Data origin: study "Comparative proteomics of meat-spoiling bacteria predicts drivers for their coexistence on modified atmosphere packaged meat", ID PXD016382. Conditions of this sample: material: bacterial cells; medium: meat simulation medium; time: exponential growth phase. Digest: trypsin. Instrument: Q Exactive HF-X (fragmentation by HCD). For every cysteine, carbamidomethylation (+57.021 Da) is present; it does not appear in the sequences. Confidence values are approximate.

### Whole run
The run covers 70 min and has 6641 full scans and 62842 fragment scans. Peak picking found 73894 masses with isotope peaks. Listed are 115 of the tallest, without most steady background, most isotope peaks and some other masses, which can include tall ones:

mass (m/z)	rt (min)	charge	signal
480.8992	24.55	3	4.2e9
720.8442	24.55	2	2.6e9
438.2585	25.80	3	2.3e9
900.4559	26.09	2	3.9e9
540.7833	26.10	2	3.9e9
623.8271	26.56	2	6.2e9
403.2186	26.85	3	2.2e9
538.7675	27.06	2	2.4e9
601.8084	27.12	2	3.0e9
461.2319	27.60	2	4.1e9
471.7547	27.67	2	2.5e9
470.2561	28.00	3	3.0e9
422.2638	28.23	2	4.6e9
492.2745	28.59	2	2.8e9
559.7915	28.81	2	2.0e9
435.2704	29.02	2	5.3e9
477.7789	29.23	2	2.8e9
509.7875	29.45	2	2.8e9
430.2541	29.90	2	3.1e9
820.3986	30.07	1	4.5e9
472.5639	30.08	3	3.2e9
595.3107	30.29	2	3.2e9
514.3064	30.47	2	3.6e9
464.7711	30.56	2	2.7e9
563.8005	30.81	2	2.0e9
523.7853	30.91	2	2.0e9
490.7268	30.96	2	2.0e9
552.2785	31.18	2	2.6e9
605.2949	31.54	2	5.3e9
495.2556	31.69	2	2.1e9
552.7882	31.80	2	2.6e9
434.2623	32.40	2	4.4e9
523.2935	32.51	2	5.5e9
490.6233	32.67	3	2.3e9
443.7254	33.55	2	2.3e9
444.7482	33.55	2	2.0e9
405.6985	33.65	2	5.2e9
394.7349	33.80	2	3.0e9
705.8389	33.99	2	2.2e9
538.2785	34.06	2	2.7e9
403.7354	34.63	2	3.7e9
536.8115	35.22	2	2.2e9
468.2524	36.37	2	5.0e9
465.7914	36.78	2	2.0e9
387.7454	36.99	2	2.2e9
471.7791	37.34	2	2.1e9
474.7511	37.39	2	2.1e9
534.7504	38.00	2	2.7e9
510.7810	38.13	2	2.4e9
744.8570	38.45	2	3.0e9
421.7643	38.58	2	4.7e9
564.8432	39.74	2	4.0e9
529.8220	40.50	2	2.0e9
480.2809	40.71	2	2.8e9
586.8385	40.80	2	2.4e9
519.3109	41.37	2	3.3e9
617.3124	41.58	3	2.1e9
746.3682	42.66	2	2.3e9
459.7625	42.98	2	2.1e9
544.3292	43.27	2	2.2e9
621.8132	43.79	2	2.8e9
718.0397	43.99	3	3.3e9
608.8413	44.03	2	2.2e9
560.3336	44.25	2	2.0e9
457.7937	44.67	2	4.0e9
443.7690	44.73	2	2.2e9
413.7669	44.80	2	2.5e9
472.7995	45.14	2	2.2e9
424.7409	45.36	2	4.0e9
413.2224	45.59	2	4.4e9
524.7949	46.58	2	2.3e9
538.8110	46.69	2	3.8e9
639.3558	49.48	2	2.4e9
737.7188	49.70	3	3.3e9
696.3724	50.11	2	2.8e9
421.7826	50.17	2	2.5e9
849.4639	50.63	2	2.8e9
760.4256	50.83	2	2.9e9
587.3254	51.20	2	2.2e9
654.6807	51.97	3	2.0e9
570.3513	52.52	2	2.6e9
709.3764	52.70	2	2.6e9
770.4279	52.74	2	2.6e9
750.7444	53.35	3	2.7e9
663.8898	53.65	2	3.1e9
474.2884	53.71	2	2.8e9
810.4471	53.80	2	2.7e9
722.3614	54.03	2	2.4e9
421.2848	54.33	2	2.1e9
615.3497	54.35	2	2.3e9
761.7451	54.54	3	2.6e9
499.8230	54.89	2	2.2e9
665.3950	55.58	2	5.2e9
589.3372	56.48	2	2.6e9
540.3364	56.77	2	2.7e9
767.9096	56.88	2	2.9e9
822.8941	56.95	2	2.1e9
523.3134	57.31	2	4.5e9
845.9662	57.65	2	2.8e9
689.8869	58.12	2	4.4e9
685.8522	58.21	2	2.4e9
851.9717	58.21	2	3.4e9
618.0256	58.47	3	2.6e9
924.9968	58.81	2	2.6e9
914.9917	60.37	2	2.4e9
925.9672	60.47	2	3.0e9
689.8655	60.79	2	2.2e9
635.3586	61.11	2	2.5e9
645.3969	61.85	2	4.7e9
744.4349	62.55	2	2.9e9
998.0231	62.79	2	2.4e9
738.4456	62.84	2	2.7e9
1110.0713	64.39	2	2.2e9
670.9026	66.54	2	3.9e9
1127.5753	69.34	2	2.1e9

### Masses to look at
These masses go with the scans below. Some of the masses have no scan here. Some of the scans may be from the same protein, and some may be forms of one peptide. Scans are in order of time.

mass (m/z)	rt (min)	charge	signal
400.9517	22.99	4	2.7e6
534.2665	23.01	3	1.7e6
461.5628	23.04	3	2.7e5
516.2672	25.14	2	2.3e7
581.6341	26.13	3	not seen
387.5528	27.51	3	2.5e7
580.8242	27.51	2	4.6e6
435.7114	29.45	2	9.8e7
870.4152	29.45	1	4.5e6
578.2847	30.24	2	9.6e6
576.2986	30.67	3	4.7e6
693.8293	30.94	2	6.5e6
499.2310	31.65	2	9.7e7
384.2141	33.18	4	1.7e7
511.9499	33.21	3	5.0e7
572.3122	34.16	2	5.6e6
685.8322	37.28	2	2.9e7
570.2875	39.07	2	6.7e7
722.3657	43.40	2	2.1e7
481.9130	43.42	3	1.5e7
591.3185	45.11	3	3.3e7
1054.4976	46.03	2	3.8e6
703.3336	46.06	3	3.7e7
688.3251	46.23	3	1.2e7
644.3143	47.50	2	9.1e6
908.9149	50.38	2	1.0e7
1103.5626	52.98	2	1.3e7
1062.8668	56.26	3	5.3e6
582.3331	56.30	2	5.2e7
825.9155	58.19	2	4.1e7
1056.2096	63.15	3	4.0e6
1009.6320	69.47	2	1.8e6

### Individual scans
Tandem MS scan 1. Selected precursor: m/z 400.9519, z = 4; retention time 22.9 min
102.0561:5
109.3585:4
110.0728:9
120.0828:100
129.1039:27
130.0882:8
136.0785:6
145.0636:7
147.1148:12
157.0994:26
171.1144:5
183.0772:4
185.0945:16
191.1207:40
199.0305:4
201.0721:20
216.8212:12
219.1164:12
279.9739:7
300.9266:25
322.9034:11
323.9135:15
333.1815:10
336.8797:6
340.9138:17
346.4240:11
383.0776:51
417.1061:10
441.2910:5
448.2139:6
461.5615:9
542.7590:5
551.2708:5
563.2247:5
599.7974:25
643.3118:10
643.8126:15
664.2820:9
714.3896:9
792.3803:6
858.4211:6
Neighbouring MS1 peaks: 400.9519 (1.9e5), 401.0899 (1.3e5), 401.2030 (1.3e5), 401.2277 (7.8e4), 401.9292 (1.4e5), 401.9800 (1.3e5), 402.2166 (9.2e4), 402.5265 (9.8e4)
Proposed peptide: FAPSPTAHKTDDGEK (99%)
Protein: Peptide chain release factor 3 (prfC, A0AAW9K0V8)
Fragment annotation:
- imm E, 102.0561
- imm H, 110.0728
- imm F, 120.0828
- y1-H2O+, 129.1039
- y1-NH3+, 130.0882
- y1+, 147.1148
- internal PS-CO, 157.0994
- internal PS, 185.0945
- a2+, 191.1207
- b2+, 219.1164
- y3+, 333.1815
- y13++++, 346.4240
- y4+, 448.2139
- y13+++, 461.5615
- y10-NH3++, 542.7590
- y10++, 551.2708
- y11++, 599.7974
- y12++, 643.3118
- y12++ isotope, 643.8126
- y6+, 664.2820
- y7+, 792.3803

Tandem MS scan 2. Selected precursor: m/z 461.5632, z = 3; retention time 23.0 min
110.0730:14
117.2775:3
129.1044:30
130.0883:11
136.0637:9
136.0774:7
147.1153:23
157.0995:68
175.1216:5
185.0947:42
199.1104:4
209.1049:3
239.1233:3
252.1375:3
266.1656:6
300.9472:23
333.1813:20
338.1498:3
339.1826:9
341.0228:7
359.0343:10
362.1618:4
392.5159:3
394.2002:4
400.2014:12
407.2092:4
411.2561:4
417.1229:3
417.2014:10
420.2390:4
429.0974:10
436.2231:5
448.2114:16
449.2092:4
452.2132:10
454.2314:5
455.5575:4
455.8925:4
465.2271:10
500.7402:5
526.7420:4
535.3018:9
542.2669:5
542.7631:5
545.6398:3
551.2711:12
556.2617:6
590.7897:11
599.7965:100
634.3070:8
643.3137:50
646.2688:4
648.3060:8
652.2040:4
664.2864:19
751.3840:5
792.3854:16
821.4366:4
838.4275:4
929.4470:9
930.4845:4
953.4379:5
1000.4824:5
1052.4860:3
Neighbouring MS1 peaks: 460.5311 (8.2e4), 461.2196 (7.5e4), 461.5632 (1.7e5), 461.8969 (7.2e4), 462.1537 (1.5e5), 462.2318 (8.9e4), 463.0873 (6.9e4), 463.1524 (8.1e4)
Against scan 1, the neutral mass is about 218.11 Da lighter. Recurring here: scan 1's y1+, y3+, y4+, y6+, y7+, y10++, y11++ and y12++.
Proposed peptide: PSPTAHKTDDGEK (99%)
Protein: Peptide chain release factor 3 (prfC, A0AAW9K0V8)
Fragment annotation:
- imm H, 110.0730
- y1-H2O+, 129.1044
- y1-NH3+, 130.0883
- y1+, 147.1153
- a2+, 157.0995
- b2+, 185.0947
- internal PT, 199.1104
- internal AH, 209.1049
- internal HK, 266.1656
- y3+, 333.1813
- y11+++, 400.2014
- internal PTAH, 407.2092
- b5-H2O+, 436.2231
- y4+, 448.2114
- b5+, 454.2314
- prec-H2O+++, 455.5575
- prec-NH3+++, 455.8925
- y8++, 465.2271
- y9++, 500.7402
- y10-H2O++, 542.2669
- y10-NH3++, 542.7631
- y10++, 551.2711
- y11-H2O++, 590.7897
- y11++, 599.7965
- y12-H2O++, 634.3070
- y12++, 643.3137
- y6-H2O+, 646.2688
- y6+, 664.2864
- y7+, 792.3854
- y8+, 929.4470
- y9+, 1000.4824

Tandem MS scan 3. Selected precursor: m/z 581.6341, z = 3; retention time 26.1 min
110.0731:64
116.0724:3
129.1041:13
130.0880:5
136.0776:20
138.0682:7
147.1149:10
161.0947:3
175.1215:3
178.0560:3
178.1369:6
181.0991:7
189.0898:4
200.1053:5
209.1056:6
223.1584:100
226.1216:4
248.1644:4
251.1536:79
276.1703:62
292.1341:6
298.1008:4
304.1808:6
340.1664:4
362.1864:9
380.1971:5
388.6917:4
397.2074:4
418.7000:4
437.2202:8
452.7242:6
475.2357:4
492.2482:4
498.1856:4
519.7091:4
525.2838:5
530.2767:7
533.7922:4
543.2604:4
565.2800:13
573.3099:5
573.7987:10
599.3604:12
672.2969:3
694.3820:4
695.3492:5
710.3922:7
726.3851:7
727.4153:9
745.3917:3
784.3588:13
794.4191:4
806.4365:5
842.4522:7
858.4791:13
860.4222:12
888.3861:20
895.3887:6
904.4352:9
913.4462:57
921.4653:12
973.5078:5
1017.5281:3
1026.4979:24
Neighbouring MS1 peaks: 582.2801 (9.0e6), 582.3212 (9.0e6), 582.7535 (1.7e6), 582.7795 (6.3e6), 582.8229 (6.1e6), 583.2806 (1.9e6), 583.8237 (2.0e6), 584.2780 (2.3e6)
Proposed peptide: YQAAHHQLVASAM(ox)ATK (90%)
Protein: 6-phospho-beta-glucosidase (RAK27_03110, A0AAW9K2G9)
Fragment annotation:
- imm H, 110.0731
- y2-NH3++, 116.0724
- y1-H2O+, 129.1041
- y1-NH3+, 130.0880
- imm Y, 136.0776
- y1+, 147.1149
- y2+, 248.1644
- b2+, 292.1341
- b7++, 418.7000
- y14-CH4SO++, 694.3820
- y7+, 695.3492
- y14++, 726.3851
- y8+, 794.4191
Looks chimeric with: HIADQPNQIK [z=2] - b2+ 251.1536, b4+ 437.2202, b5+ 565.2800, y5+ 599.3604, y6+ 727.4153, y7+ 842.4522, b8+ 904.4352, b9+ 1017.5281

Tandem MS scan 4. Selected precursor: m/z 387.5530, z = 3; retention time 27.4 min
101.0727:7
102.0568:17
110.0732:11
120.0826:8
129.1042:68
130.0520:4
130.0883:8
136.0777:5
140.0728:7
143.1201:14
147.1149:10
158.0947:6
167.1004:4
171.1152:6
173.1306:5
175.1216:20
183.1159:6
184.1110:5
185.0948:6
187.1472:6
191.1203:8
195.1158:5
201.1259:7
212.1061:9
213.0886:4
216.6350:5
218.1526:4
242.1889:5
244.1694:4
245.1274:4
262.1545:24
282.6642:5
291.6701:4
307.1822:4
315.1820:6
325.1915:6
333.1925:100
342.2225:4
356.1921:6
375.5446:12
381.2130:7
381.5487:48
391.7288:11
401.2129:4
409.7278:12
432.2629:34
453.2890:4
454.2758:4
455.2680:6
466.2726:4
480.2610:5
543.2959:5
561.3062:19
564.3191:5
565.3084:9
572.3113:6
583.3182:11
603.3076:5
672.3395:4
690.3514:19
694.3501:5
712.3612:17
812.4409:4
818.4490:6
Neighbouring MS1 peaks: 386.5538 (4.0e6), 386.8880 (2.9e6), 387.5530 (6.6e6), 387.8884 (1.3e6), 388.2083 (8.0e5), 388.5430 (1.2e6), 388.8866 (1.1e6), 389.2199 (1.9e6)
Proposed peptide: QTLKEEVASR (99%)
Protein: Peptide chain release factor 3 (prfC, A0AAW9K0V8)
Fragment annotation:
- a1+, 101.0727
- imm E, 102.0568
- internal VA-CO, 143.1201
- y1-NH3+, 158.0947
- y3++, 167.1004
- internal VA, 171.1152
- y1+, 175.1216
- b2-H2O+, 212.1061
- b2-NH3+, 213.0886
- y4++, 216.6350
- internal LK, 242.1889
- y2-NH3+, 245.1274
- y2+, 262.1545
- b5-H2O++, 291.6701
- y3-H2O+, 315.1820
- b3-H2O+, 325.1915
- y3+, 333.1925
- b6-H2O++, 356.1921
- prec-H2O+++, 381.5487
- y7-NH3++, 401.2129
- y7++, 409.7278
- y4+, 432.2629
- b4-H2O+, 453.2890
- b4-NH3+, 454.2758
- y8++, 466.2726
- y5-H2O+, 543.2959
- y5+, 561.3062
- b5-NH3+, 583.3182
- y6-H2O+, 672.3395
- y6+, 690.3514
- b6-NH3+, 712.3612
- y7+, 818.4490

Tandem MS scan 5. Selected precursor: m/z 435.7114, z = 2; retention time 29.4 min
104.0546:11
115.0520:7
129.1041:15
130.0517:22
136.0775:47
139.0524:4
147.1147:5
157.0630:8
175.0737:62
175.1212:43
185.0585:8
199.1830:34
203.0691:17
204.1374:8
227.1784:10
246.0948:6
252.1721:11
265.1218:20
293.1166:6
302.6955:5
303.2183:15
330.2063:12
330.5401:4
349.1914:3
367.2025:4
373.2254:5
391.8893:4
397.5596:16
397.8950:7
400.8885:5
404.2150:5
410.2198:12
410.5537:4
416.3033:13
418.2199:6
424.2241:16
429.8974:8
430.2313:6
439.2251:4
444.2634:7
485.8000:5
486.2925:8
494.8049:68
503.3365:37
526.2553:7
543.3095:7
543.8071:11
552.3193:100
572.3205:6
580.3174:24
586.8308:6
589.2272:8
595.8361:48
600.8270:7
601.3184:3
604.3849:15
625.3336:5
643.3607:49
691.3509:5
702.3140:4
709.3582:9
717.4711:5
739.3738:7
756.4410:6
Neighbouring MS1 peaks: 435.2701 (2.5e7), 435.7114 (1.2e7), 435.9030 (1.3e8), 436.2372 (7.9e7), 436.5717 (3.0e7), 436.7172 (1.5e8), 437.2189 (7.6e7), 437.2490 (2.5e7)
Proposed peptide: MNVSYEK (90%)
Protein: Peptide chain release factor 3 (prfC, A0AAW9K0V8)
Fragment annotation:
- imm M, 104.0546
- y1-H2O+, 129.1041
- imm Y, 136.0775
- y1+, 147.1147
- b2+, 246.0948
- y3+, 439.2251
- y4+, 526.2553
- y5+, 625.3336
- y6+, 739.3738
Looks chimeric with: IIAQAPTR [z=2] - y1+ 175.1212, b2+ 227.1784, y3+ 373.2254, y4+ 444.2634, y5+ 572.3205, y6+ 643.3607

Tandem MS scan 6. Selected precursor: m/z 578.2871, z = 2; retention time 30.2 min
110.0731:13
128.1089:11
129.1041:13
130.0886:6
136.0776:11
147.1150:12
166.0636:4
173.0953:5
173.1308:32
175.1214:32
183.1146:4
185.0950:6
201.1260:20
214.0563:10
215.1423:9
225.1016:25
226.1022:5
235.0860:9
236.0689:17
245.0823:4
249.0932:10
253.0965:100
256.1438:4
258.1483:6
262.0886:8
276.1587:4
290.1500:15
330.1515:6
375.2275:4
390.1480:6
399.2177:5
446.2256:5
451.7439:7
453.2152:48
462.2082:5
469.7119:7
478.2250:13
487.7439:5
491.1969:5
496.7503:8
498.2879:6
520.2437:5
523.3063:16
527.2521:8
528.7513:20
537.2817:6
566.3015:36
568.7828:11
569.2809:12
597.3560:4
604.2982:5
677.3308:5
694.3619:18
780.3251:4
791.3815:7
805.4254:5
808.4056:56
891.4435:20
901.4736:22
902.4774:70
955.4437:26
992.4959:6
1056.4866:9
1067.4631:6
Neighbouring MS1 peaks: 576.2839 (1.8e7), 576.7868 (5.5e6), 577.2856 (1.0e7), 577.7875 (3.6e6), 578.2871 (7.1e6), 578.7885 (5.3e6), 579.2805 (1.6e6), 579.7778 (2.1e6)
Proposed peptide: VTM(ox)NQIYDR (99%)
Protein: 6-phospho-beta-glucosidase (RAK27_03110, A0AAW9K2G9)
Fragment annotation:
- imm Y, 136.0776
- a2+, 173.1308
- y1+, 175.1214
- b2-H2O+, 183.1146
- b2+, 201.1260
- internal TM(ox), 249.0932
- internal M(ox)N, 262.0886
- y2+, 290.1500
- b3-H2O+, 330.1515
- internal M(ox)NQ, 390.1480
- y7-CH4SO++, 446.2256
- y3+, 453.2152
- b4+, 462.2082
- y7-NH3++, 469.7119
- y7++, 478.2250
- internal TM(ox)NQ, 491.1969
- y8-CH4SO++, 496.7503
- internal QIYD, 520.2437
- y8++, 528.7513
- y4+, 566.3015
- prec-H2O++, 569.2809
- y5-NH3+, 677.3308
- y5+, 694.3619
- y6-NH3+, 791.3815
- y6+, 808.4056
- y7-CH4SO+, 891.4435
- y7+, 955.4437
- y8-CH4SO+, 992.4959
- y8+, 1056.4866

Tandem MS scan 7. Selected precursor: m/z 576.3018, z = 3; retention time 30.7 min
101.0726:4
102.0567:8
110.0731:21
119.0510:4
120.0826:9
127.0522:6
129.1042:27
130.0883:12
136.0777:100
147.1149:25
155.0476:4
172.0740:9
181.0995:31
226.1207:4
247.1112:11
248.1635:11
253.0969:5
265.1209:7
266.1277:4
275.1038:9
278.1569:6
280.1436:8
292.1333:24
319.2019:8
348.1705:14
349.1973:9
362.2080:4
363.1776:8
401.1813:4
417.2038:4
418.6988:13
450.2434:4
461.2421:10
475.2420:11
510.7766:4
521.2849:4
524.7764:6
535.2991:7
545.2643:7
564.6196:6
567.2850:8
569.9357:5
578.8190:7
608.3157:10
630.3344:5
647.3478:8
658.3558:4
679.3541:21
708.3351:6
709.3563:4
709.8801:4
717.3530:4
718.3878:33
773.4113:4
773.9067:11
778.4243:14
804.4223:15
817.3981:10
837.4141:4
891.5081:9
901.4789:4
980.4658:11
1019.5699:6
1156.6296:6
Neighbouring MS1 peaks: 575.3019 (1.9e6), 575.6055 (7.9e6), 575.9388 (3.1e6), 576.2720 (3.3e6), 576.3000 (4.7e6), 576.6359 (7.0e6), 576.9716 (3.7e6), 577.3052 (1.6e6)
Compared with scan 3, the neutral mass is about 16.00 Da lighter. Recurring here: that scan's b2+, b7++, y1+ and y2+. Shifted by that mass, divided by the ion's charge: that scan's y7+ to 679.3541, y8+ to 778.4243, y14++ to 718.3878.
Proposed peptide: YQAAHHQLVASAMATK (99%)
Protein: 6-phospho-beta-glucosidase (RAK27_03110, A0AAW9K2G9)
Fragment annotation:
- imm Q, 101.0726
- imm H, 110.0731
- y1-H2O+, 129.1042
- y1-NH3+, 130.0883
- imm Y, 136.0777
- y1+, 147.1149
- y2+, 248.1635
- internal HQ, 266.1277
- b2-NH3+, 275.1038
- internal AAH, 280.1436
- b2+, 292.1333
- y3+, 319.2019
- internal AAHH, 417.2038
- b7++, 418.6988
- y4+, 450.2434
- b8++, 475.2420
- y5+, 521.2849
- b9++, 524.7764
- y11++, 578.8190
- y6+, 608.3157
- y12++, 647.3478
- y7+, 679.3541
- b6+, 708.3351
- y14-NH3++, 709.8801
- y14++, 718.3878
- y15-H2O++, 773.4113
- y15-NH3++, 773.9067
- y8+, 778.4243
- y9+, 891.5081
- y10+, 1019.5699
- y11+, 1156.6296

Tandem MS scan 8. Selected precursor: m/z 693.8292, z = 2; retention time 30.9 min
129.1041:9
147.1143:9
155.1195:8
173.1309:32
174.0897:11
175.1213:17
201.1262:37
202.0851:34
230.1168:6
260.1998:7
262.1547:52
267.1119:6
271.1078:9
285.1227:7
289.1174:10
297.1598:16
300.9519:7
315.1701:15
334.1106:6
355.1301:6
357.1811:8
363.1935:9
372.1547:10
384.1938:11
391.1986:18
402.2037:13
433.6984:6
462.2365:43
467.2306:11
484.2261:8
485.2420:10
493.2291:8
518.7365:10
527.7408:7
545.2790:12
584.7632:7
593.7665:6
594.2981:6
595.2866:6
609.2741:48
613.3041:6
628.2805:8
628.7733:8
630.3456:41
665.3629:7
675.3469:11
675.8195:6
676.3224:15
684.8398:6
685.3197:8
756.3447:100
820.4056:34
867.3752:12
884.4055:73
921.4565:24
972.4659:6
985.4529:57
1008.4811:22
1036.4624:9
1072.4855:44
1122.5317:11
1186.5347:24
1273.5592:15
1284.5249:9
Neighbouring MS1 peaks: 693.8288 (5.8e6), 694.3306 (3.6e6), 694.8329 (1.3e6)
Proposed peptide: LSNSTQFM(ox)AESR (99%)
Protein: Peptide chain release factor 3 (prfC, A0AAW9K0V8)
Fragment annotation:
- a2+, 173.1309
- internal SN-CO, 174.0897
- y1+, 175.1213
- b2+, 201.1262
- internal SN, 202.0851
- internal TQ, 230.1168
- y2+, 262.1547
- internal SNS-H2O, 271.1078
- internal SNS, 289.1174
- b3-H2O+, 297.1598
- b3+, 315.1701
- b4-H2O+, 384.1938
- y3+, 391.1986
- b4+, 402.2037
- y7-H2O++, 433.6984
- y4+, 462.2365
- y8-H2O++, 484.2261
- b5-H2O+, 485.2420
- y8++, 493.2291
- y9-H2O++, 527.7408
- y5-CH4SO+, 545.2790
- y10-H2O++, 584.7632
- y10++, 593.7665
- y5+, 609.2741
- b6-H2O+, 613.3041
- y11-H2O++, 628.2805
- y11-NH3++, 628.7733
- prec-NH3++, 685.3197
- y6+, 756.3447
- y7-CH4SO+, 820.4056
- y7-NH3+, 867.3752
- y7+, 884.4055
- y8-CH4SO+, 921.4565
- y8+, 985.4529
- y9-CH4SO+, 1008.4811
- y9+, 1072.4855
- y10-CH4SO+, 1122.5317
- y10+, 1186.5347
- y11+, 1273.5592

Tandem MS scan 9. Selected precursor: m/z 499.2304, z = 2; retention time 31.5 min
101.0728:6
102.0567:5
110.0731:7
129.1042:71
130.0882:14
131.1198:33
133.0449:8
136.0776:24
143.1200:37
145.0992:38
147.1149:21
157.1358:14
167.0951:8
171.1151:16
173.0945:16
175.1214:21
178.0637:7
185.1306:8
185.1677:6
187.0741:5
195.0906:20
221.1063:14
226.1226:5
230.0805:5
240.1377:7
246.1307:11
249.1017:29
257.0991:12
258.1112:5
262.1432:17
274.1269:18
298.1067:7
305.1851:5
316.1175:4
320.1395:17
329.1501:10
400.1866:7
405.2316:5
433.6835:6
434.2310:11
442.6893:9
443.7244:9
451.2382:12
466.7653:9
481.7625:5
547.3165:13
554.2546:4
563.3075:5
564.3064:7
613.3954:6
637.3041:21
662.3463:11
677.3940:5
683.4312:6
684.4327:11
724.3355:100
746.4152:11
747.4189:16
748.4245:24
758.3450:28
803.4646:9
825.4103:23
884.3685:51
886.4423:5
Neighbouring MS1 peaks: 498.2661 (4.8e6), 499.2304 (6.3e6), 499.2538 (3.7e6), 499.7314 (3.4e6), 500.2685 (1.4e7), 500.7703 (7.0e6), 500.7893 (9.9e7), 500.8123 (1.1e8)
Proposed peptide: ICSGEFER (99%)
Protein: Peptide chain release factor 3 (prfC, A0AAW9K0V8)
Fragment annotation:
- imm E, 102.0567
- imm C(cam), 133.0449
- y1+, 175.1214
- a2+, 246.1307
- b2+, 274.1269
- y7-H2O++, 433.6835
- y7++, 442.6893
- y3+, 451.2382
- y5+, 637.3041
- y6+, 724.3355
- y7+, 884.3685
Looks chimeric with: TAYDIGTEK [z=2] - y1+ 147.1149, b2+ 173.0945, y4+ 434.2310, y5+ 547.3165, y6+ 662.3463, y7+ 825.4103

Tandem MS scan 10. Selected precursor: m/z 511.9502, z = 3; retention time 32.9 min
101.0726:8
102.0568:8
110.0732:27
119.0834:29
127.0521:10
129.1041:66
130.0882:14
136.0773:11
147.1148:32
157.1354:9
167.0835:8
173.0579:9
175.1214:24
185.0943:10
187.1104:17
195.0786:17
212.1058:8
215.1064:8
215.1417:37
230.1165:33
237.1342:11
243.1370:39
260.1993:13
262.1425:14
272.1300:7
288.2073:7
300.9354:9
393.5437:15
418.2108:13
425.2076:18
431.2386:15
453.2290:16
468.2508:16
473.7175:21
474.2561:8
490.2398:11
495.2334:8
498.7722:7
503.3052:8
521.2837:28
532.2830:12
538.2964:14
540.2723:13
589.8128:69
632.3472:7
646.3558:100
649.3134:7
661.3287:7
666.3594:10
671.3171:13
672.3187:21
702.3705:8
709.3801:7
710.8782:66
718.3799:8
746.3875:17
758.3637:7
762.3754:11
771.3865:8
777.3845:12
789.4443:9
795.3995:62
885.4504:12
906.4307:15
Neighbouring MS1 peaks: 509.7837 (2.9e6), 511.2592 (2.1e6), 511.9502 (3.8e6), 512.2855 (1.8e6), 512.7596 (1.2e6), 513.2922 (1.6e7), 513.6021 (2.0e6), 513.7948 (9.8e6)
Proposed peptide: IEIHRPEQLGGER (99%)
Protein: Peptide chain release factor 3 (prfC, A0AAW9K0V8)
Fragment annotation:
- imm Q, 101.0726
- imm E, 102.0568
- imm H, 110.0732
- y1+, 175.1214
- a2+, 215.1417
- b2+, 243.1370
- y10+++, 393.5437
- y4+, 418.2108
- y11+++, 431.2386
- internal PEQL, 468.2508
- y12+++, 474.2561
- y9++, 521.2837
- y10++, 589.8128
- y11++, 646.3558
- y12-NH3++, 702.3705
- y12++, 710.8782
- y8+, 885.4504

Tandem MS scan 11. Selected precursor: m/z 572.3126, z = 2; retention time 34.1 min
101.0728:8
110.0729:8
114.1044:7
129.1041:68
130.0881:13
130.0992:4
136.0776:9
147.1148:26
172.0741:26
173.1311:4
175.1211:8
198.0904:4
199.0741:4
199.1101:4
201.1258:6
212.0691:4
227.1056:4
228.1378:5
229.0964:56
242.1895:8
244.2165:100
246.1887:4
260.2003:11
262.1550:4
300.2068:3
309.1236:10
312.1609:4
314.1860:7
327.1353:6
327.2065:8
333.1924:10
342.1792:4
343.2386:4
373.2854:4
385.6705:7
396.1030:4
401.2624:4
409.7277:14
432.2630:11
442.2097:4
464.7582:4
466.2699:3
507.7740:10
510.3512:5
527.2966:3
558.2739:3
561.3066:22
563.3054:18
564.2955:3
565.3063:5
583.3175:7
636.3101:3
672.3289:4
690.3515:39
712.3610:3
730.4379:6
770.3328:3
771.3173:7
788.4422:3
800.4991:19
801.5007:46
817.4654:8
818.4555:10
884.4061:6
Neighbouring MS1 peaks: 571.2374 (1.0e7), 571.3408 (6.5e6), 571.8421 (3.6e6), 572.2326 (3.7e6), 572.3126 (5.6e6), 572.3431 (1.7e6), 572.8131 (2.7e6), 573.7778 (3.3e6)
Relative to scan 4, this peptide measures about 17.03 Da lighter. Shared peaks include scan 4's y2+, y3+, y4+, y5+, y6+, y7+, y7++ and y8++.
Proposed peptide: (pyro)-QTLKEEVASR (99%)
Protein: Peptide chain release factor 3 (prfC, A0AAW9K0V8)
Fragment annotation:
- imm Q, 101.0728
- y1+, 175.1211
- y2+, 262.1550
- y3+, 333.1924
- internal TLK, 343.2386
- y7++, 409.7277
- y4+, 432.2630
- y8++, 466.2699
- y5+, 561.3066
- prec-H2O++, 563.3054
- b5-H2O+, 565.3063
- b5+, 583.3175
- y6+, 690.3515
- b6+, 712.3610
- y7+, 818.4555

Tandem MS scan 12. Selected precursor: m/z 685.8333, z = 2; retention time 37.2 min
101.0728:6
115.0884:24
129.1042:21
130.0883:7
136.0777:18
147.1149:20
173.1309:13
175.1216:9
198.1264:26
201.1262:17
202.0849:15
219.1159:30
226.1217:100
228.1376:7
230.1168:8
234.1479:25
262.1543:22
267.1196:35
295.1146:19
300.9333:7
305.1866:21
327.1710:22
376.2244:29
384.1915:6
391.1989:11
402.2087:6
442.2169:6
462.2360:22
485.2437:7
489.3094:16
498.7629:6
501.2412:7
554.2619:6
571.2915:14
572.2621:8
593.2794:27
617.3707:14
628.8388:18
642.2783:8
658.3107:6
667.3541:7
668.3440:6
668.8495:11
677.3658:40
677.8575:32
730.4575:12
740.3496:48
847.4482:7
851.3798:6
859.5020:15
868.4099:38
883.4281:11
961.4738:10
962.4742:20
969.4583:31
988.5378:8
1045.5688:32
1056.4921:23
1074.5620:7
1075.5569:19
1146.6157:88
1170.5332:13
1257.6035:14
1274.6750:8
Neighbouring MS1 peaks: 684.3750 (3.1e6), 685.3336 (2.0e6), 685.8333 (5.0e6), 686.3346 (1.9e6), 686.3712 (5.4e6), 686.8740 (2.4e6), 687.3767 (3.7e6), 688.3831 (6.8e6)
Against scan 8, this peptide measures about 15.99 Da lighter. The peaks in common include scan 8's b2+, y1+, y2+, y3+ and y4+. Shifted by that mass: scan 8's y5+ to 593.2794, y6+ to 740.3496, y7+ to 868.4099, y8+ to 969.4583, y9+ to 1056.4921.
Proposed peptide: LSNSTQFMAESR (99%)
Protein: Peptide chain release factor 3 (prfC, A0AAW9K0V8)
Fragment annotation:
- imm Q, 101.0728
- a2+, 173.1309
- y1+, 175.1216
- b2+, 201.1262
- y2+, 262.1543
- b4-H2O+, 384.1915
- y3+, 391.1989
- y4+, 462.2360
- b5-H2O+, 485.2437
- y5+, 593.2794
- y6+, 740.3496
- y7-NH3+, 851.3798
- y7+, 868.4099
- y8+, 969.4583
- y9+, 1056.4921
- y10+, 1170.5332

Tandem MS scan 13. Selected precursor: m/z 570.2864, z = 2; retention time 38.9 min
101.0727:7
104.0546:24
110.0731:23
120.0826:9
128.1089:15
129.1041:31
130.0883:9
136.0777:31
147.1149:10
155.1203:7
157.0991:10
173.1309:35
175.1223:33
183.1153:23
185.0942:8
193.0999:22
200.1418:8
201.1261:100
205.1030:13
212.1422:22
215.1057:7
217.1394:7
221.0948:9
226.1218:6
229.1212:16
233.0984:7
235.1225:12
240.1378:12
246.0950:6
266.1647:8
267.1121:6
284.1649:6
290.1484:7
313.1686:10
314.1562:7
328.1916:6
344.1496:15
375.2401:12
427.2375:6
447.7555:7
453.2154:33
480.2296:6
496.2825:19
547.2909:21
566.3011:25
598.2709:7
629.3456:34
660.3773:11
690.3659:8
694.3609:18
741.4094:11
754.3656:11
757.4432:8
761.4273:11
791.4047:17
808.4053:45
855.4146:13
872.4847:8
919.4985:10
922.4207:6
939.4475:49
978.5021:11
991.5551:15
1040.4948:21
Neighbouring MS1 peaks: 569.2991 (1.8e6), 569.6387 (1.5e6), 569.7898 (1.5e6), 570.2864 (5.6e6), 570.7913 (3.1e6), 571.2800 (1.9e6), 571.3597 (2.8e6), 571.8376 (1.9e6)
Against scan 6, this peptide measures about 16.00 Da lighter. Shared peaks include that scan's b2+, y1+, y2+, y3+, y4+, y5+ and y6+. Shifted by that mass: that scan's y7+ to 939.4475, y8+ to 1040.4948.
Proposed peptide: VTMNQIYDR (99%)
Protein: 6-phospho-beta-glucosidase (RAK27_03110, A0AAW9K2G9)
Fragment annotation:
- imm Q, 101.0727
- imm M, 104.0546
- imm Y, 136.0777
- a2+, 173.1309
- y1+, 175.1223
- b2-H2O+, 183.1153
- b2+, 201.1261
- internal TM-CO, 205.1030
- internal TM, 233.0984
- internal MN, 246.0950
- y2+, 290.1484
- b3-H2O+, 314.1562
- y3+, 453.2154
- y4+, 566.3011
- y5+, 694.3609
- y6+, 808.4053
- y7-NH3+, 922.4207
- y7+, 939.4475
- y8+, 1040.4948

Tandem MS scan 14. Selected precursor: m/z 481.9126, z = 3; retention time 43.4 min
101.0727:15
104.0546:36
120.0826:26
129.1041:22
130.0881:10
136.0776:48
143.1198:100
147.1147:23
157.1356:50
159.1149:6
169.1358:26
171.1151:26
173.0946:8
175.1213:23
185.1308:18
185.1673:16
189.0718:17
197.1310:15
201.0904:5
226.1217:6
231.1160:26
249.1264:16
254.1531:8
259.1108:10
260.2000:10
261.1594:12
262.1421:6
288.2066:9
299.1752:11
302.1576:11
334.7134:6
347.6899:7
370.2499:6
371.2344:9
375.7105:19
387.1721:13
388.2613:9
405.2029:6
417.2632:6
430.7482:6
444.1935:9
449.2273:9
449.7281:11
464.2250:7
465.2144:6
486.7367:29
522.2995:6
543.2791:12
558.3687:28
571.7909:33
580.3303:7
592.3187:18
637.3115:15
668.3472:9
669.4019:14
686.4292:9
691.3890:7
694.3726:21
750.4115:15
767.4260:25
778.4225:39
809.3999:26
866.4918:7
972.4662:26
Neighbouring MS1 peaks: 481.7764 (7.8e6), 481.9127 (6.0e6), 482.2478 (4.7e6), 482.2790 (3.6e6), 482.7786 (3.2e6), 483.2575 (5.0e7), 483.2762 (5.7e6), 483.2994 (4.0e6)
Proposed peptide: GLMGLYDNYNKR (99%)
Protein: Peptide chain release factor 3 (prfC, A0AAW9K0V8)
Fragment annotation:
- imm M, 104.0546
- imm Y, 136.0776
- a2+, 143.1198
- b2+, 171.1151
- y1+, 175.1213
- b3+, 302.1576
- y5++, 347.6899
- y6++, 405.2029
- y3+, 417.2632
- y7++, 486.7367
- y8++, 543.2791
- y9++, 571.7909
- y4+, 580.3303
- y10++, 637.3115
- y5+, 694.3726
- y6+, 809.3999
- y7+, 972.4662

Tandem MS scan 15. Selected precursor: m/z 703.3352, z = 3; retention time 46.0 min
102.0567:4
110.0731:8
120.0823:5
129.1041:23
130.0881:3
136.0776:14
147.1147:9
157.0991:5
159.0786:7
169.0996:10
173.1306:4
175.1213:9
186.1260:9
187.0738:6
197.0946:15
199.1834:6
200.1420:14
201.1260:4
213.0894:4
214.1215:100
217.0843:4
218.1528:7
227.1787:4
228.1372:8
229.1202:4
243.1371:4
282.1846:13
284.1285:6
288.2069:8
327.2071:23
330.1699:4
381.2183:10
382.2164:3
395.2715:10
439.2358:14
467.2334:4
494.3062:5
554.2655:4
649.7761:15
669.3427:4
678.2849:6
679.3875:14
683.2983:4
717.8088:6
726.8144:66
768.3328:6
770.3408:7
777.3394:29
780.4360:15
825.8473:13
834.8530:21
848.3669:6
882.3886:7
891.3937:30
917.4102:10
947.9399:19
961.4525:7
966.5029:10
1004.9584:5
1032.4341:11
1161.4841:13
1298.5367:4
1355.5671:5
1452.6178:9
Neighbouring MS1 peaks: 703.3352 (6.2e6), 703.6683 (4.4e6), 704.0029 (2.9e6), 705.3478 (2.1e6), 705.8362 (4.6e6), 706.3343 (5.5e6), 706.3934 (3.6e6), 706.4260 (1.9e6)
Proposed peptide: VNILDTPGHEDFSEDTYR (99%)
Protein: Peptide chain release factor 3 (prfC, A0AAW9K0V8)
Fragment annotation:
- imm E, 102.0567
- imm H, 110.0731
- imm F, 120.0823
- imm Y, 136.0776
- y1+, 175.1213
- a2+, 186.1260
- b2-NH3+, 197.0946
- internal IL-CO, 199.1834
- internal NI-CO, 200.1420
- internal LD-CO, 201.1260
- b2+, 214.1215
- internal DT, 217.0843
- internal IL, 227.1787
- internal NI, 228.1372
- internal LD, 229.1202
- b3+, 327.2071
- internal LDT, 330.1699
- y3+, 439.2358
- y4+, 554.2655
- y10++, 649.7761
- y11++, 678.2849
- y12-H2O++, 717.8088
- y12++, 726.8144
- y13-H2O++, 768.3328
- y6+, 770.3408
- y13++, 777.3394
- y14-H2O++, 825.8473
- y14++, 834.8530
- y15-H2O++, 882.3886
- y15++, 891.3937
- y7+, 917.4102
- y16++, 947.9399
- y17++, 1004.9584
- y8+, 1032.4341
- y9+, 1161.4841
- y10+, 1298.5367
- y11+, 1355.5671
- y12+, 1452.6178

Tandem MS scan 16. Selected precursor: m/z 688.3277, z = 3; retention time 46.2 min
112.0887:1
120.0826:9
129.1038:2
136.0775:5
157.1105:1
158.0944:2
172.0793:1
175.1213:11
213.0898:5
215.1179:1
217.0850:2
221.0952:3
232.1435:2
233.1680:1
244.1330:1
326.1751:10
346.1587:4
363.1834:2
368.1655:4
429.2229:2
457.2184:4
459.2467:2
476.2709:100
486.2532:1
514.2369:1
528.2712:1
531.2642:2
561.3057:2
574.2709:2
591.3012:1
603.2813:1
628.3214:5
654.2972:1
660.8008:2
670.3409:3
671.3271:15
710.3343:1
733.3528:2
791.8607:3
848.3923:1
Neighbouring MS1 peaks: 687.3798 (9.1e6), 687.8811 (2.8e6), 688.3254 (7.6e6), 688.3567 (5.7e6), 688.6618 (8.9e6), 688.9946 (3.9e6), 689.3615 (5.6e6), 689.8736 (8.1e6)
Proposed peptide: YGFIYVDKDNDGN(deam)GTLDR (85%); another sequence or form (15%)
Protein: 6-phospho-beta-glucosidase (RAK27_03110, A0AAW9K2G9)
Fragment annotation:
- imm R-NH3, 112.0887
- imm F, 120.0826
- imm Y, 136.0775
- y1-H2O+, 157.1105
- y1-NH3+, 158.0944
- y1+, 175.1213
- b2+, 221.0952
- y4-NH3++, 244.1330
- b3+, 368.1655
- y5+, 561.3057
- y11++, 603.2813
- y12++, 660.8008
- y13++, 710.3343
- y7+, 733.3528
- y14++, 791.8607
- y8+, 848.3923

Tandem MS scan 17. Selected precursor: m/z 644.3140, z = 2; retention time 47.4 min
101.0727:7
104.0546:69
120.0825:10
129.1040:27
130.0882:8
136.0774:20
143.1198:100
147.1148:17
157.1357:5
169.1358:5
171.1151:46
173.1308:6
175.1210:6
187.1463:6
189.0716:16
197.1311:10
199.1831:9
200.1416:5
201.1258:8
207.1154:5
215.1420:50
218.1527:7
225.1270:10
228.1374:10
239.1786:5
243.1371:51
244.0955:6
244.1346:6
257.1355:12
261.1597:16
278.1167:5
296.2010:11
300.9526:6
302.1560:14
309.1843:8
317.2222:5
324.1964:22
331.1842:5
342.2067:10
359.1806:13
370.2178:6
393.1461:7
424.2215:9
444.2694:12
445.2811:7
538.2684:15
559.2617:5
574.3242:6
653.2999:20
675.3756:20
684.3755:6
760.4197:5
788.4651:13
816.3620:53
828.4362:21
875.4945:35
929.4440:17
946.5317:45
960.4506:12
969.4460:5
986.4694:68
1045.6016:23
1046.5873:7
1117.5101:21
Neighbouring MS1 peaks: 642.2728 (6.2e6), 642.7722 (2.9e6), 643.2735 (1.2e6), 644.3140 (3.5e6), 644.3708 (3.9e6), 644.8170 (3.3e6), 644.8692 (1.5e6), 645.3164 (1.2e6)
Against scan 14, this peptide measures about 156.10 Da lighter. Shared peaks include that scan's b2+ and b3+. Moved by the same mass: scan 14's y3+ to 261.1597 (y2+ here), y4+ to 424.2215 (y3+ here), y5+ to 538.2684 (y4+ here), y6+ to 653.2999 (y5+ here), y7+ to 816.3620 (y6+ here).
Proposed peptide: GLMGLYDNYNK (99%)
Protein: Peptide chain release factor 3 (prfC, A0AAW9K0V8)
Fragment annotation:
- imm M, 104.0546
- y1-H2O+, 129.1040
- y1-NH3+, 130.0882
- imm Y, 136.0774
- a2+, 143.1198
- y1+, 147.1148
- b2+, 171.1151
- internal MG, 189.0716
- y2-NH3+, 244.1346
- y2+, 261.1597
- internal NY, 278.1167
- b3+, 302.1560
- a4+, 331.1842
- b4+, 359.1806
- internal YDN, 393.1461
- y3+, 424.2215
- y4+, 538.2684
- y9++, 559.2617
- y5+, 653.2999
- y6+, 816.3620
- y7+, 929.4440
- y8-NH3+, 969.4460
- y8+, 986.4694
- y9+, 1117.5101

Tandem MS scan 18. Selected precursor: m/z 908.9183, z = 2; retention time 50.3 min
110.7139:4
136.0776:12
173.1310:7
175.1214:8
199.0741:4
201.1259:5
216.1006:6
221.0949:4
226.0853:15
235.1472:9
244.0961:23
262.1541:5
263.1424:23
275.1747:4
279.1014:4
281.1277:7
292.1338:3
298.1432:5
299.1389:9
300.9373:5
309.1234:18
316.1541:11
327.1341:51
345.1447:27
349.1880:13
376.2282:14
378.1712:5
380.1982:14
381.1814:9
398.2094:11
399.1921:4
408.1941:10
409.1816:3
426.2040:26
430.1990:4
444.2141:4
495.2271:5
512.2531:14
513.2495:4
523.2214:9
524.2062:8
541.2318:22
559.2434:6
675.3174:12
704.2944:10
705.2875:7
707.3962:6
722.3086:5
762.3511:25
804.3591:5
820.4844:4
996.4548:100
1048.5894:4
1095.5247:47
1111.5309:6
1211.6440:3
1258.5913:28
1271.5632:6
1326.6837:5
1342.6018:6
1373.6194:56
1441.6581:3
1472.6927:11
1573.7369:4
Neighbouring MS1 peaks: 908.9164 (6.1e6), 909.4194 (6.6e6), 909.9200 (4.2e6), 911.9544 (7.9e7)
Proposed peptide: ENTVDYVSFSYYSSR (99%)
Protein: 6-phospho-beta-glucosidase (RAK27_03110, A0AAW9K2G9)
Fragment annotation:
- imm Y, 136.0776
- internal TV-CO, 173.1310
- y1+, 175.1214
- internal TV, 201.1259
- a2+, 216.1006
- b2-H2O+, 226.0853
- internal YV-CO, 235.1472
- b2+, 244.0961
- y2+, 262.1541
- internal YV, 263.1424
- internal DY, 279.1014
- internal TVD-H2O, 298.1432
- internal TVD, 316.1541
- b3-H2O+, 327.1341
- b3+, 345.1447
- y3+, 349.1880
- internal VDY, 378.1712
- b4-H2O+, 426.2040
- internal NTVD, 430.1990
- b4+, 444.2141
- y4-NH3+, 495.2271
- y4+, 512.2531
- b5-H2O+, 541.2318
- b5+, 559.2434
- y5+, 675.3174
- b6-H2O+, 704.2944
- b6-NH3+, 705.2875
- b6+, 722.3086
- y6+, 762.3511
- b7-NH3+, 804.3591
- y8+, 996.4548
- y9+, 1095.5247
- y10+, 1258.5913
- y11+, 1373.6194
- y12+, 1472.6927
- y13+, 1573.7369
Looks chimeric with: GYASLDYDLIGYRPSK [z=2] - b2+ 221.0949, b3+ 292.1338, y6+ 707.3962, y9+ 1048.5894, y11+ 1326.6837

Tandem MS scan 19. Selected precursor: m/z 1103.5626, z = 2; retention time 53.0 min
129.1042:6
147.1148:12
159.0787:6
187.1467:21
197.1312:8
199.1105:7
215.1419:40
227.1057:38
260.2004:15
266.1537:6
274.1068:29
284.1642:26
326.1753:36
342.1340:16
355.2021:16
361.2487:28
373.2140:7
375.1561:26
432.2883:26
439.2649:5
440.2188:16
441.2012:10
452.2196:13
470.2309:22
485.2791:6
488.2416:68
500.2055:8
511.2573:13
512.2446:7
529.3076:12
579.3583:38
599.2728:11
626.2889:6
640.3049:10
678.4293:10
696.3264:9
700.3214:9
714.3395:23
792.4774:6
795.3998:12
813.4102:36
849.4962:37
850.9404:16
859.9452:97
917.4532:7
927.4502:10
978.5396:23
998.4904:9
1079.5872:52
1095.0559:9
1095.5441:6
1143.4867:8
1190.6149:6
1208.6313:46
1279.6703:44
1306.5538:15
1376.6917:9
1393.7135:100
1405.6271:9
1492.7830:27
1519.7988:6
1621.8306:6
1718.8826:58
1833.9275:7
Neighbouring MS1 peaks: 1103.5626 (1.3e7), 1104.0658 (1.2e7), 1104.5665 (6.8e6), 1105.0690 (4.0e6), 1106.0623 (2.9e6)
Proposed peptide: LTSADPEVNAETEGNVFATLK (99%)
Protein: 6-phospho-beta-glucosidase (RAK27_03110, A0AAW9K2G9)
Fragment annotation:
- y1-H2O+, 129.1042
- y1+, 147.1148
- internal SA, 159.0787
- a2+, 187.1467
- b2-H2O+, 197.1312
- internal PE-CO, 199.1105
- b2+, 215.1419
- internal PE, 227.1057
- y2+, 260.2004
- internal SAD, 274.1068
- b3-H2O+, 284.1642
- internal PEV, 326.1753
- internal DPE, 342.1340
- b4-H2O+, 355.2021
- y3+, 361.2487
- b4+, 373.2140
- internal TSAD, 375.1561
- y4+, 432.2883
- internal PEVN, 440.2188
- internal DPEV, 441.2012
- b5-H2O+, 470.2309
- b5+, 488.2416
- internal PEVNA, 511.2573
- y5+, 579.3583
- internal PEVNAE, 640.3049
- y6+, 678.4293
- b7-H2O+, 696.3264
- b7+, 714.3395
- y7+, 792.4774
- b8-H2O+, 795.3998
- b8+, 813.4102
- y8+, 849.4962
- y16-H2O++, 850.9404
- y16++, 859.9452
- y17++, 917.4532
- b9+, 927.4502
- y9+, 978.5396
- b10+, 998.4904
- y10+, 1079.5872
- prec-NH3++, 1095.0559
- y11-H2O+, 1190.6149
- y11+, 1208.6313
- y12+, 1279.6703
- y13-NH3+, 1376.6917
- y13+, 1393.7135
- y14+, 1492.7830
- y15+, 1621.8306
- y16+, 1718.8826

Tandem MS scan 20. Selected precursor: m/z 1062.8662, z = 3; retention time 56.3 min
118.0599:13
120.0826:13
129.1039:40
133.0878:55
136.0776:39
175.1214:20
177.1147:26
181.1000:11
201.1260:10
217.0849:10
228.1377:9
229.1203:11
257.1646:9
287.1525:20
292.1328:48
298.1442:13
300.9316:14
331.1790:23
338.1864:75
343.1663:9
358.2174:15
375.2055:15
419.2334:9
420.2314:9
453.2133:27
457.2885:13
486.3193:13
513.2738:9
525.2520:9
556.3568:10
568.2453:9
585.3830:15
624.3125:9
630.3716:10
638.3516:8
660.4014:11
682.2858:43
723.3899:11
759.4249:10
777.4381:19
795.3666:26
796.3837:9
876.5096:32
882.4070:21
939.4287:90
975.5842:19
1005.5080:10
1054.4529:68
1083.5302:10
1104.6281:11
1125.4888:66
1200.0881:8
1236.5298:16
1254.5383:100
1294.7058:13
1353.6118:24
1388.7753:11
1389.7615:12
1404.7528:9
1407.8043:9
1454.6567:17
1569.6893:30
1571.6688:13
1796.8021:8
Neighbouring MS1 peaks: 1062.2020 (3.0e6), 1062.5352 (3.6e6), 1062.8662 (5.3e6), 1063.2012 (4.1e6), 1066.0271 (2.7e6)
Proposed peptide: YQKPLFVVENGLGAVDTVEADGSINDDYR selected as M+2 (85%); YQKPLFVVEN(deam)GLGAVDTVEADGSINDDYR selected as M+1 (15%)
The 1 Da shift has two readings: isotope or deamidation.
Protein: 6-phospho-beta-glucosidase (RAK27_03110, A0AAW9K2G9)
Fragment annotation under the best match:
- imm F, 120.0826
- imm Y, 136.0776
- y1+, 175.1214
- internal TV, 201.1260
- internal DT, 217.0849
- internal IN, 228.1377
- internal VE, 229.1203
- internal QK, 257.1646
- b2+, 292.1328
- y2+, 338.1864
- internal VEN, 343.1663
- internal PLF, 358.2174
- b3+, 420.2314
- y3+, 453.2133
- internal PLFV, 457.2885
- internal PLFVV, 556.3568
- y4+, 568.2453
- b5+, 630.3716
- b11++, 638.3516
- y5+, 682.2858
- b13++, 723.3899
- b6-H2O+, 759.4249
- b6+, 777.4381
- y6+, 795.3666
- b7+, 876.5096
- y7+, 882.4070
- y8+, 939.4287
- b8+, 975.5842
- y9+, 1054.4529
- b9+, 1104.6281
- y10+, 1125.4888
- y11-H2O+, 1236.5298
- y11+, 1254.5383
- y12+, 1353.6118
- b12+, 1388.7753
- y13+, 1454.6567
- y14+, 1569.6893
- y17+, 1796.8021

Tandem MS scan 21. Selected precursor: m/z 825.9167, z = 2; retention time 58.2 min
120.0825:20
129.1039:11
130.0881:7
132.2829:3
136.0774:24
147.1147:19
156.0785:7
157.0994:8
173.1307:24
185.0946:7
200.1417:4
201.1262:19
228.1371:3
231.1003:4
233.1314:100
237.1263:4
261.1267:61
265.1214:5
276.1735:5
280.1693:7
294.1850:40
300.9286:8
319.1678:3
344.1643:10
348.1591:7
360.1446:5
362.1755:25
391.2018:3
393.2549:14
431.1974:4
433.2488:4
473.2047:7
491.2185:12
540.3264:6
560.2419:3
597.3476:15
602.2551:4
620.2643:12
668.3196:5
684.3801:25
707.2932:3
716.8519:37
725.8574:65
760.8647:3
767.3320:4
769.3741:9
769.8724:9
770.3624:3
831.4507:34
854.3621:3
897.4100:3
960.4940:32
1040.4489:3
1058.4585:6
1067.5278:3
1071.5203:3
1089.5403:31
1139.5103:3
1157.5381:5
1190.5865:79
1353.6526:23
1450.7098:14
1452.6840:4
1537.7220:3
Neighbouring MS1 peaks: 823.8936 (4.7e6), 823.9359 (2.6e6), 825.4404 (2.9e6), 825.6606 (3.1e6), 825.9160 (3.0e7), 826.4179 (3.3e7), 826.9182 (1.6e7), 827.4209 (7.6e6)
Proposed peptide: ISPYTEEFSGFVFK (99%)
Protein: Peptide chain release factor 3 (prfC, A0AAW9K0V8)
Fragment annotation:
- imm F, 120.0825
- y1-H2O+, 129.1039
- y1-NH3+, 130.0881
- imm Y, 136.0774
- y1+, 147.1147
- internal SP-CO, 157.0994
- a2+, 173.1307
- internal SP, 185.0946
- b2+, 201.1262
- internal TE, 231.1003
- internal PY-CO, 233.1314
- internal YT-CO, 237.1263
- internal PY, 261.1267
- internal YT, 265.1214
- y2-H2O+, 276.1735
- b3-H2O+, 280.1693
- y2+, 294.1850
- internal PYT-H2O, 344.1643
- internal SPY, 348.1591
- internal TEE, 360.1446
- internal PYT, 362.1755
- internal SGFV, 391.2018
- y3+, 393.2549
- internal PYTE, 491.2185
- y4+, 540.3264
- y5+, 597.3476
- internal PYTEE, 620.2643
- y11-H2O++, 668.3196
- y6+, 684.3801
- y12-H2O++, 716.8519
- y12++, 725.8574
- y13-NH3++, 760.8647
- internal PYTEEF, 767.3320
- y13++, 769.3741
- y13++ isotope, 769.8724
- y7+, 831.4507
- y8+, 960.4940
- y9-H2O+, 1071.5203
- y9+, 1089.5403
- y10+, 1190.5865
- y11+, 1353.6526
- y12+, 1450.7098

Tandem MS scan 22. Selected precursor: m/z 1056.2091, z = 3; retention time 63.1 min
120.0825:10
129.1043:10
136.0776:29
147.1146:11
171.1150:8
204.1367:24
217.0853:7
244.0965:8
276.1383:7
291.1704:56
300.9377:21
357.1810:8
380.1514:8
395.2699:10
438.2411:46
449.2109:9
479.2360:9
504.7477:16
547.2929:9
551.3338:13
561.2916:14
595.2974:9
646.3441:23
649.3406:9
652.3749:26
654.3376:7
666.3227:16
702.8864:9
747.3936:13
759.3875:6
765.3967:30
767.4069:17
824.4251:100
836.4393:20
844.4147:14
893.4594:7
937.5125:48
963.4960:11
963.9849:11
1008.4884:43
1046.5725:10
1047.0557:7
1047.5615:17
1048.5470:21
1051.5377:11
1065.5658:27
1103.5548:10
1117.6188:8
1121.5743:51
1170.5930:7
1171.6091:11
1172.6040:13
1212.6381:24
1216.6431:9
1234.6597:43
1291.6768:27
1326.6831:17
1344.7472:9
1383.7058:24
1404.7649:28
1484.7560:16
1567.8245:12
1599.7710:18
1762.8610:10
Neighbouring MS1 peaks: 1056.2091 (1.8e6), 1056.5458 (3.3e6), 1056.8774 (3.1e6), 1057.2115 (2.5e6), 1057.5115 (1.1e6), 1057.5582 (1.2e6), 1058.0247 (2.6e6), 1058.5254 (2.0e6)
Proposed peptide: ETVQHAVAGDIIGLYDTGNFQIGDTLFSGK (99%)
Protein: Peptide chain release factor 3 (prfC, A0AAW9K0V8)
Fragment annotation:
- imm F, 120.0825
- y1-H2O+, 129.1043
- imm Y, 136.0776
- y1+, 147.1146
- internal AV, 171.1150
- y2+, 204.1367
- internal DT, 217.0853
- internal AGD, 244.0965
- internal FQ, 276.1383
- y3+, 291.1704
- internal AGDI, 357.1810
- internal YDT, 380.1514
- y4+, 438.2411
- internal GLYD, 449.2109
- b10++, 504.7477
- b11++, 561.2916
- b5+, 595.2974
- b13++, 646.3441
- y6+, 652.3749
- b6+, 666.3227
- b14++, 702.8864
- b7-H2O+, 747.3936
- b7+, 765.3967
- y7+, 767.4069
- y8+, 824.4251
- b8+, 836.4393
- b9+, 893.4594
- y9+, 937.5125
- b10+, 1008.4884
- y10-H2O+, 1047.5615
- y10-NH3+, 1048.5470
- b20++, 1051.5377
- y10+, 1065.5658
- b11-H2O+, 1103.5548
- b11+, 1121.5743
- y11+, 1212.6381
- b12-H2O+, 1216.6431
- b12+, 1234.6597
- b13+, 1291.6768
- y12+, 1326.6831
- y13+, 1383.7058
- b14+, 1404.7649
- y14+, 1484.7560
- b15+, 1567.8245
- y15+, 1599.7710
- y16+, 1762.8610

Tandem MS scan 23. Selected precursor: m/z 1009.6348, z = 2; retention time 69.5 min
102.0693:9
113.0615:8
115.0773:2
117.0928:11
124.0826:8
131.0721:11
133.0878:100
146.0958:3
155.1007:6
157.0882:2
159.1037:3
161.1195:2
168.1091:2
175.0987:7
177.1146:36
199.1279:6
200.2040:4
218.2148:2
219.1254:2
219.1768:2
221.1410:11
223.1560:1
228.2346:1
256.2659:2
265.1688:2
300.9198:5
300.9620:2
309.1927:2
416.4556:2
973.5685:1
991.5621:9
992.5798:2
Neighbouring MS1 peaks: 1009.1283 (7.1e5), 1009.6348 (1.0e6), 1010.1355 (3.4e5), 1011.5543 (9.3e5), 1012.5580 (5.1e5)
Proposed peptide: not identified

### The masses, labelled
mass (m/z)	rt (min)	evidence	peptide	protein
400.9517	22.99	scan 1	FAPSPTAHKTDDGEK	prfC
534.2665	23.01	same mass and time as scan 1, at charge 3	FAPSPTAHKTDDGEK	prfC
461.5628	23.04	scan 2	PSPTAHKTDDGEK	prfC
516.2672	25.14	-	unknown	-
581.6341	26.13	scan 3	YQAAHHQLVASAM(ox)ATK	6-phospho-beta-glucosidase (A0AAW9K2G9)
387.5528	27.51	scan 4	QTLKEEVASR	prfC
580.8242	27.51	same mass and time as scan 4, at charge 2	QTLKEEVASR	prfC
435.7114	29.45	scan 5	MNVSYEK	prfC
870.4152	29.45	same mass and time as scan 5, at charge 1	MNVSYEK	prfC
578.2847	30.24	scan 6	VTM(ox)NQIYDR	6-phospho-beta-glucosidase (A0AAW9K2G9)
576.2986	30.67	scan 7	YQAAHHQLVASAMATK	6-phospho-beta-glucosidase (A0AAW9K2G9)
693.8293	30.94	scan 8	LSNSTQFM(ox)AESR	prfC
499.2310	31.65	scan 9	ICSGEFER	prfC
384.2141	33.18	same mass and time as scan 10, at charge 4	IEIHRPEQLGGER	prfC
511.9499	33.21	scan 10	IEIHRPEQLGGER	prfC
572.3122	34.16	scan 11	(pyro)-QTLKEEVASR	prfC
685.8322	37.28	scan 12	LSNSTQFMAESR	prfC
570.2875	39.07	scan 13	VTMNQIYDR	6-phospho-beta-glucosidase (A0AAW9K2G9)
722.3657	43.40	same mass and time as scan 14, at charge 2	GLMGLYDNYNKR	prfC
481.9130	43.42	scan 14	GLMGLYDNYNKR	prfC
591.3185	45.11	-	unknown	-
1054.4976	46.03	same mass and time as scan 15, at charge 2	VNILDTPGHEDFSEDTYR	prfC
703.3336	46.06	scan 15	VNILDTPGHEDFSEDTYR	prfC
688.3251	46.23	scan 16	YGFIYVDKDNDGN(deam)GTLDR	6-phospho-beta-glucosidase (A0AAW9K2G9)
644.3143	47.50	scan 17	GLMGLYDNYNK	prfC
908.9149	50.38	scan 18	ENTVDYVSFSYYSSR	6-phospho-beta-glucosidase (A0AAW9K2G9)
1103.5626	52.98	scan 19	LTSADPEVNAETEGNVFATLK	6-phospho-beta-glucosidase (A0AAW9K2G9)
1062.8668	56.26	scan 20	YQKPLFVVENGLGAVDTVEADGSINDDYR selected as M+2	6-phospho-beta-glucosidase (A0AAW9K2G9)
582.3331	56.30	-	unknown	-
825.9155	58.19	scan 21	ISPYTEEFSGFVFK	prfC
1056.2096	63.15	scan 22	ETVQHAVAGDIIGLYDTGNFQIGDTLFSGK	prfC
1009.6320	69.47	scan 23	unknown	-

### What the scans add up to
- Scans 1, 2, 4, 5, 8, 9, 10, 11, 12, 14, 15, 17, 21 and 22: 12 peptides of Peptide chain release factor 3 (prfC, A0AAW9K0V8). These scans cover residues 3-12, 83-100, 177-201, 274-302, 320-327 and 342-390 of its 525 residues.
- Scans 3, 6, 7, 13, 16, 18, 19 and 20: 6 peptides of 6-phospho-beta-glucosidase (RAK27_03110, A0AAW9K2G9). These scans cover residues 210-225, 304-339, 359-396 and 440-457 of its 478 residues.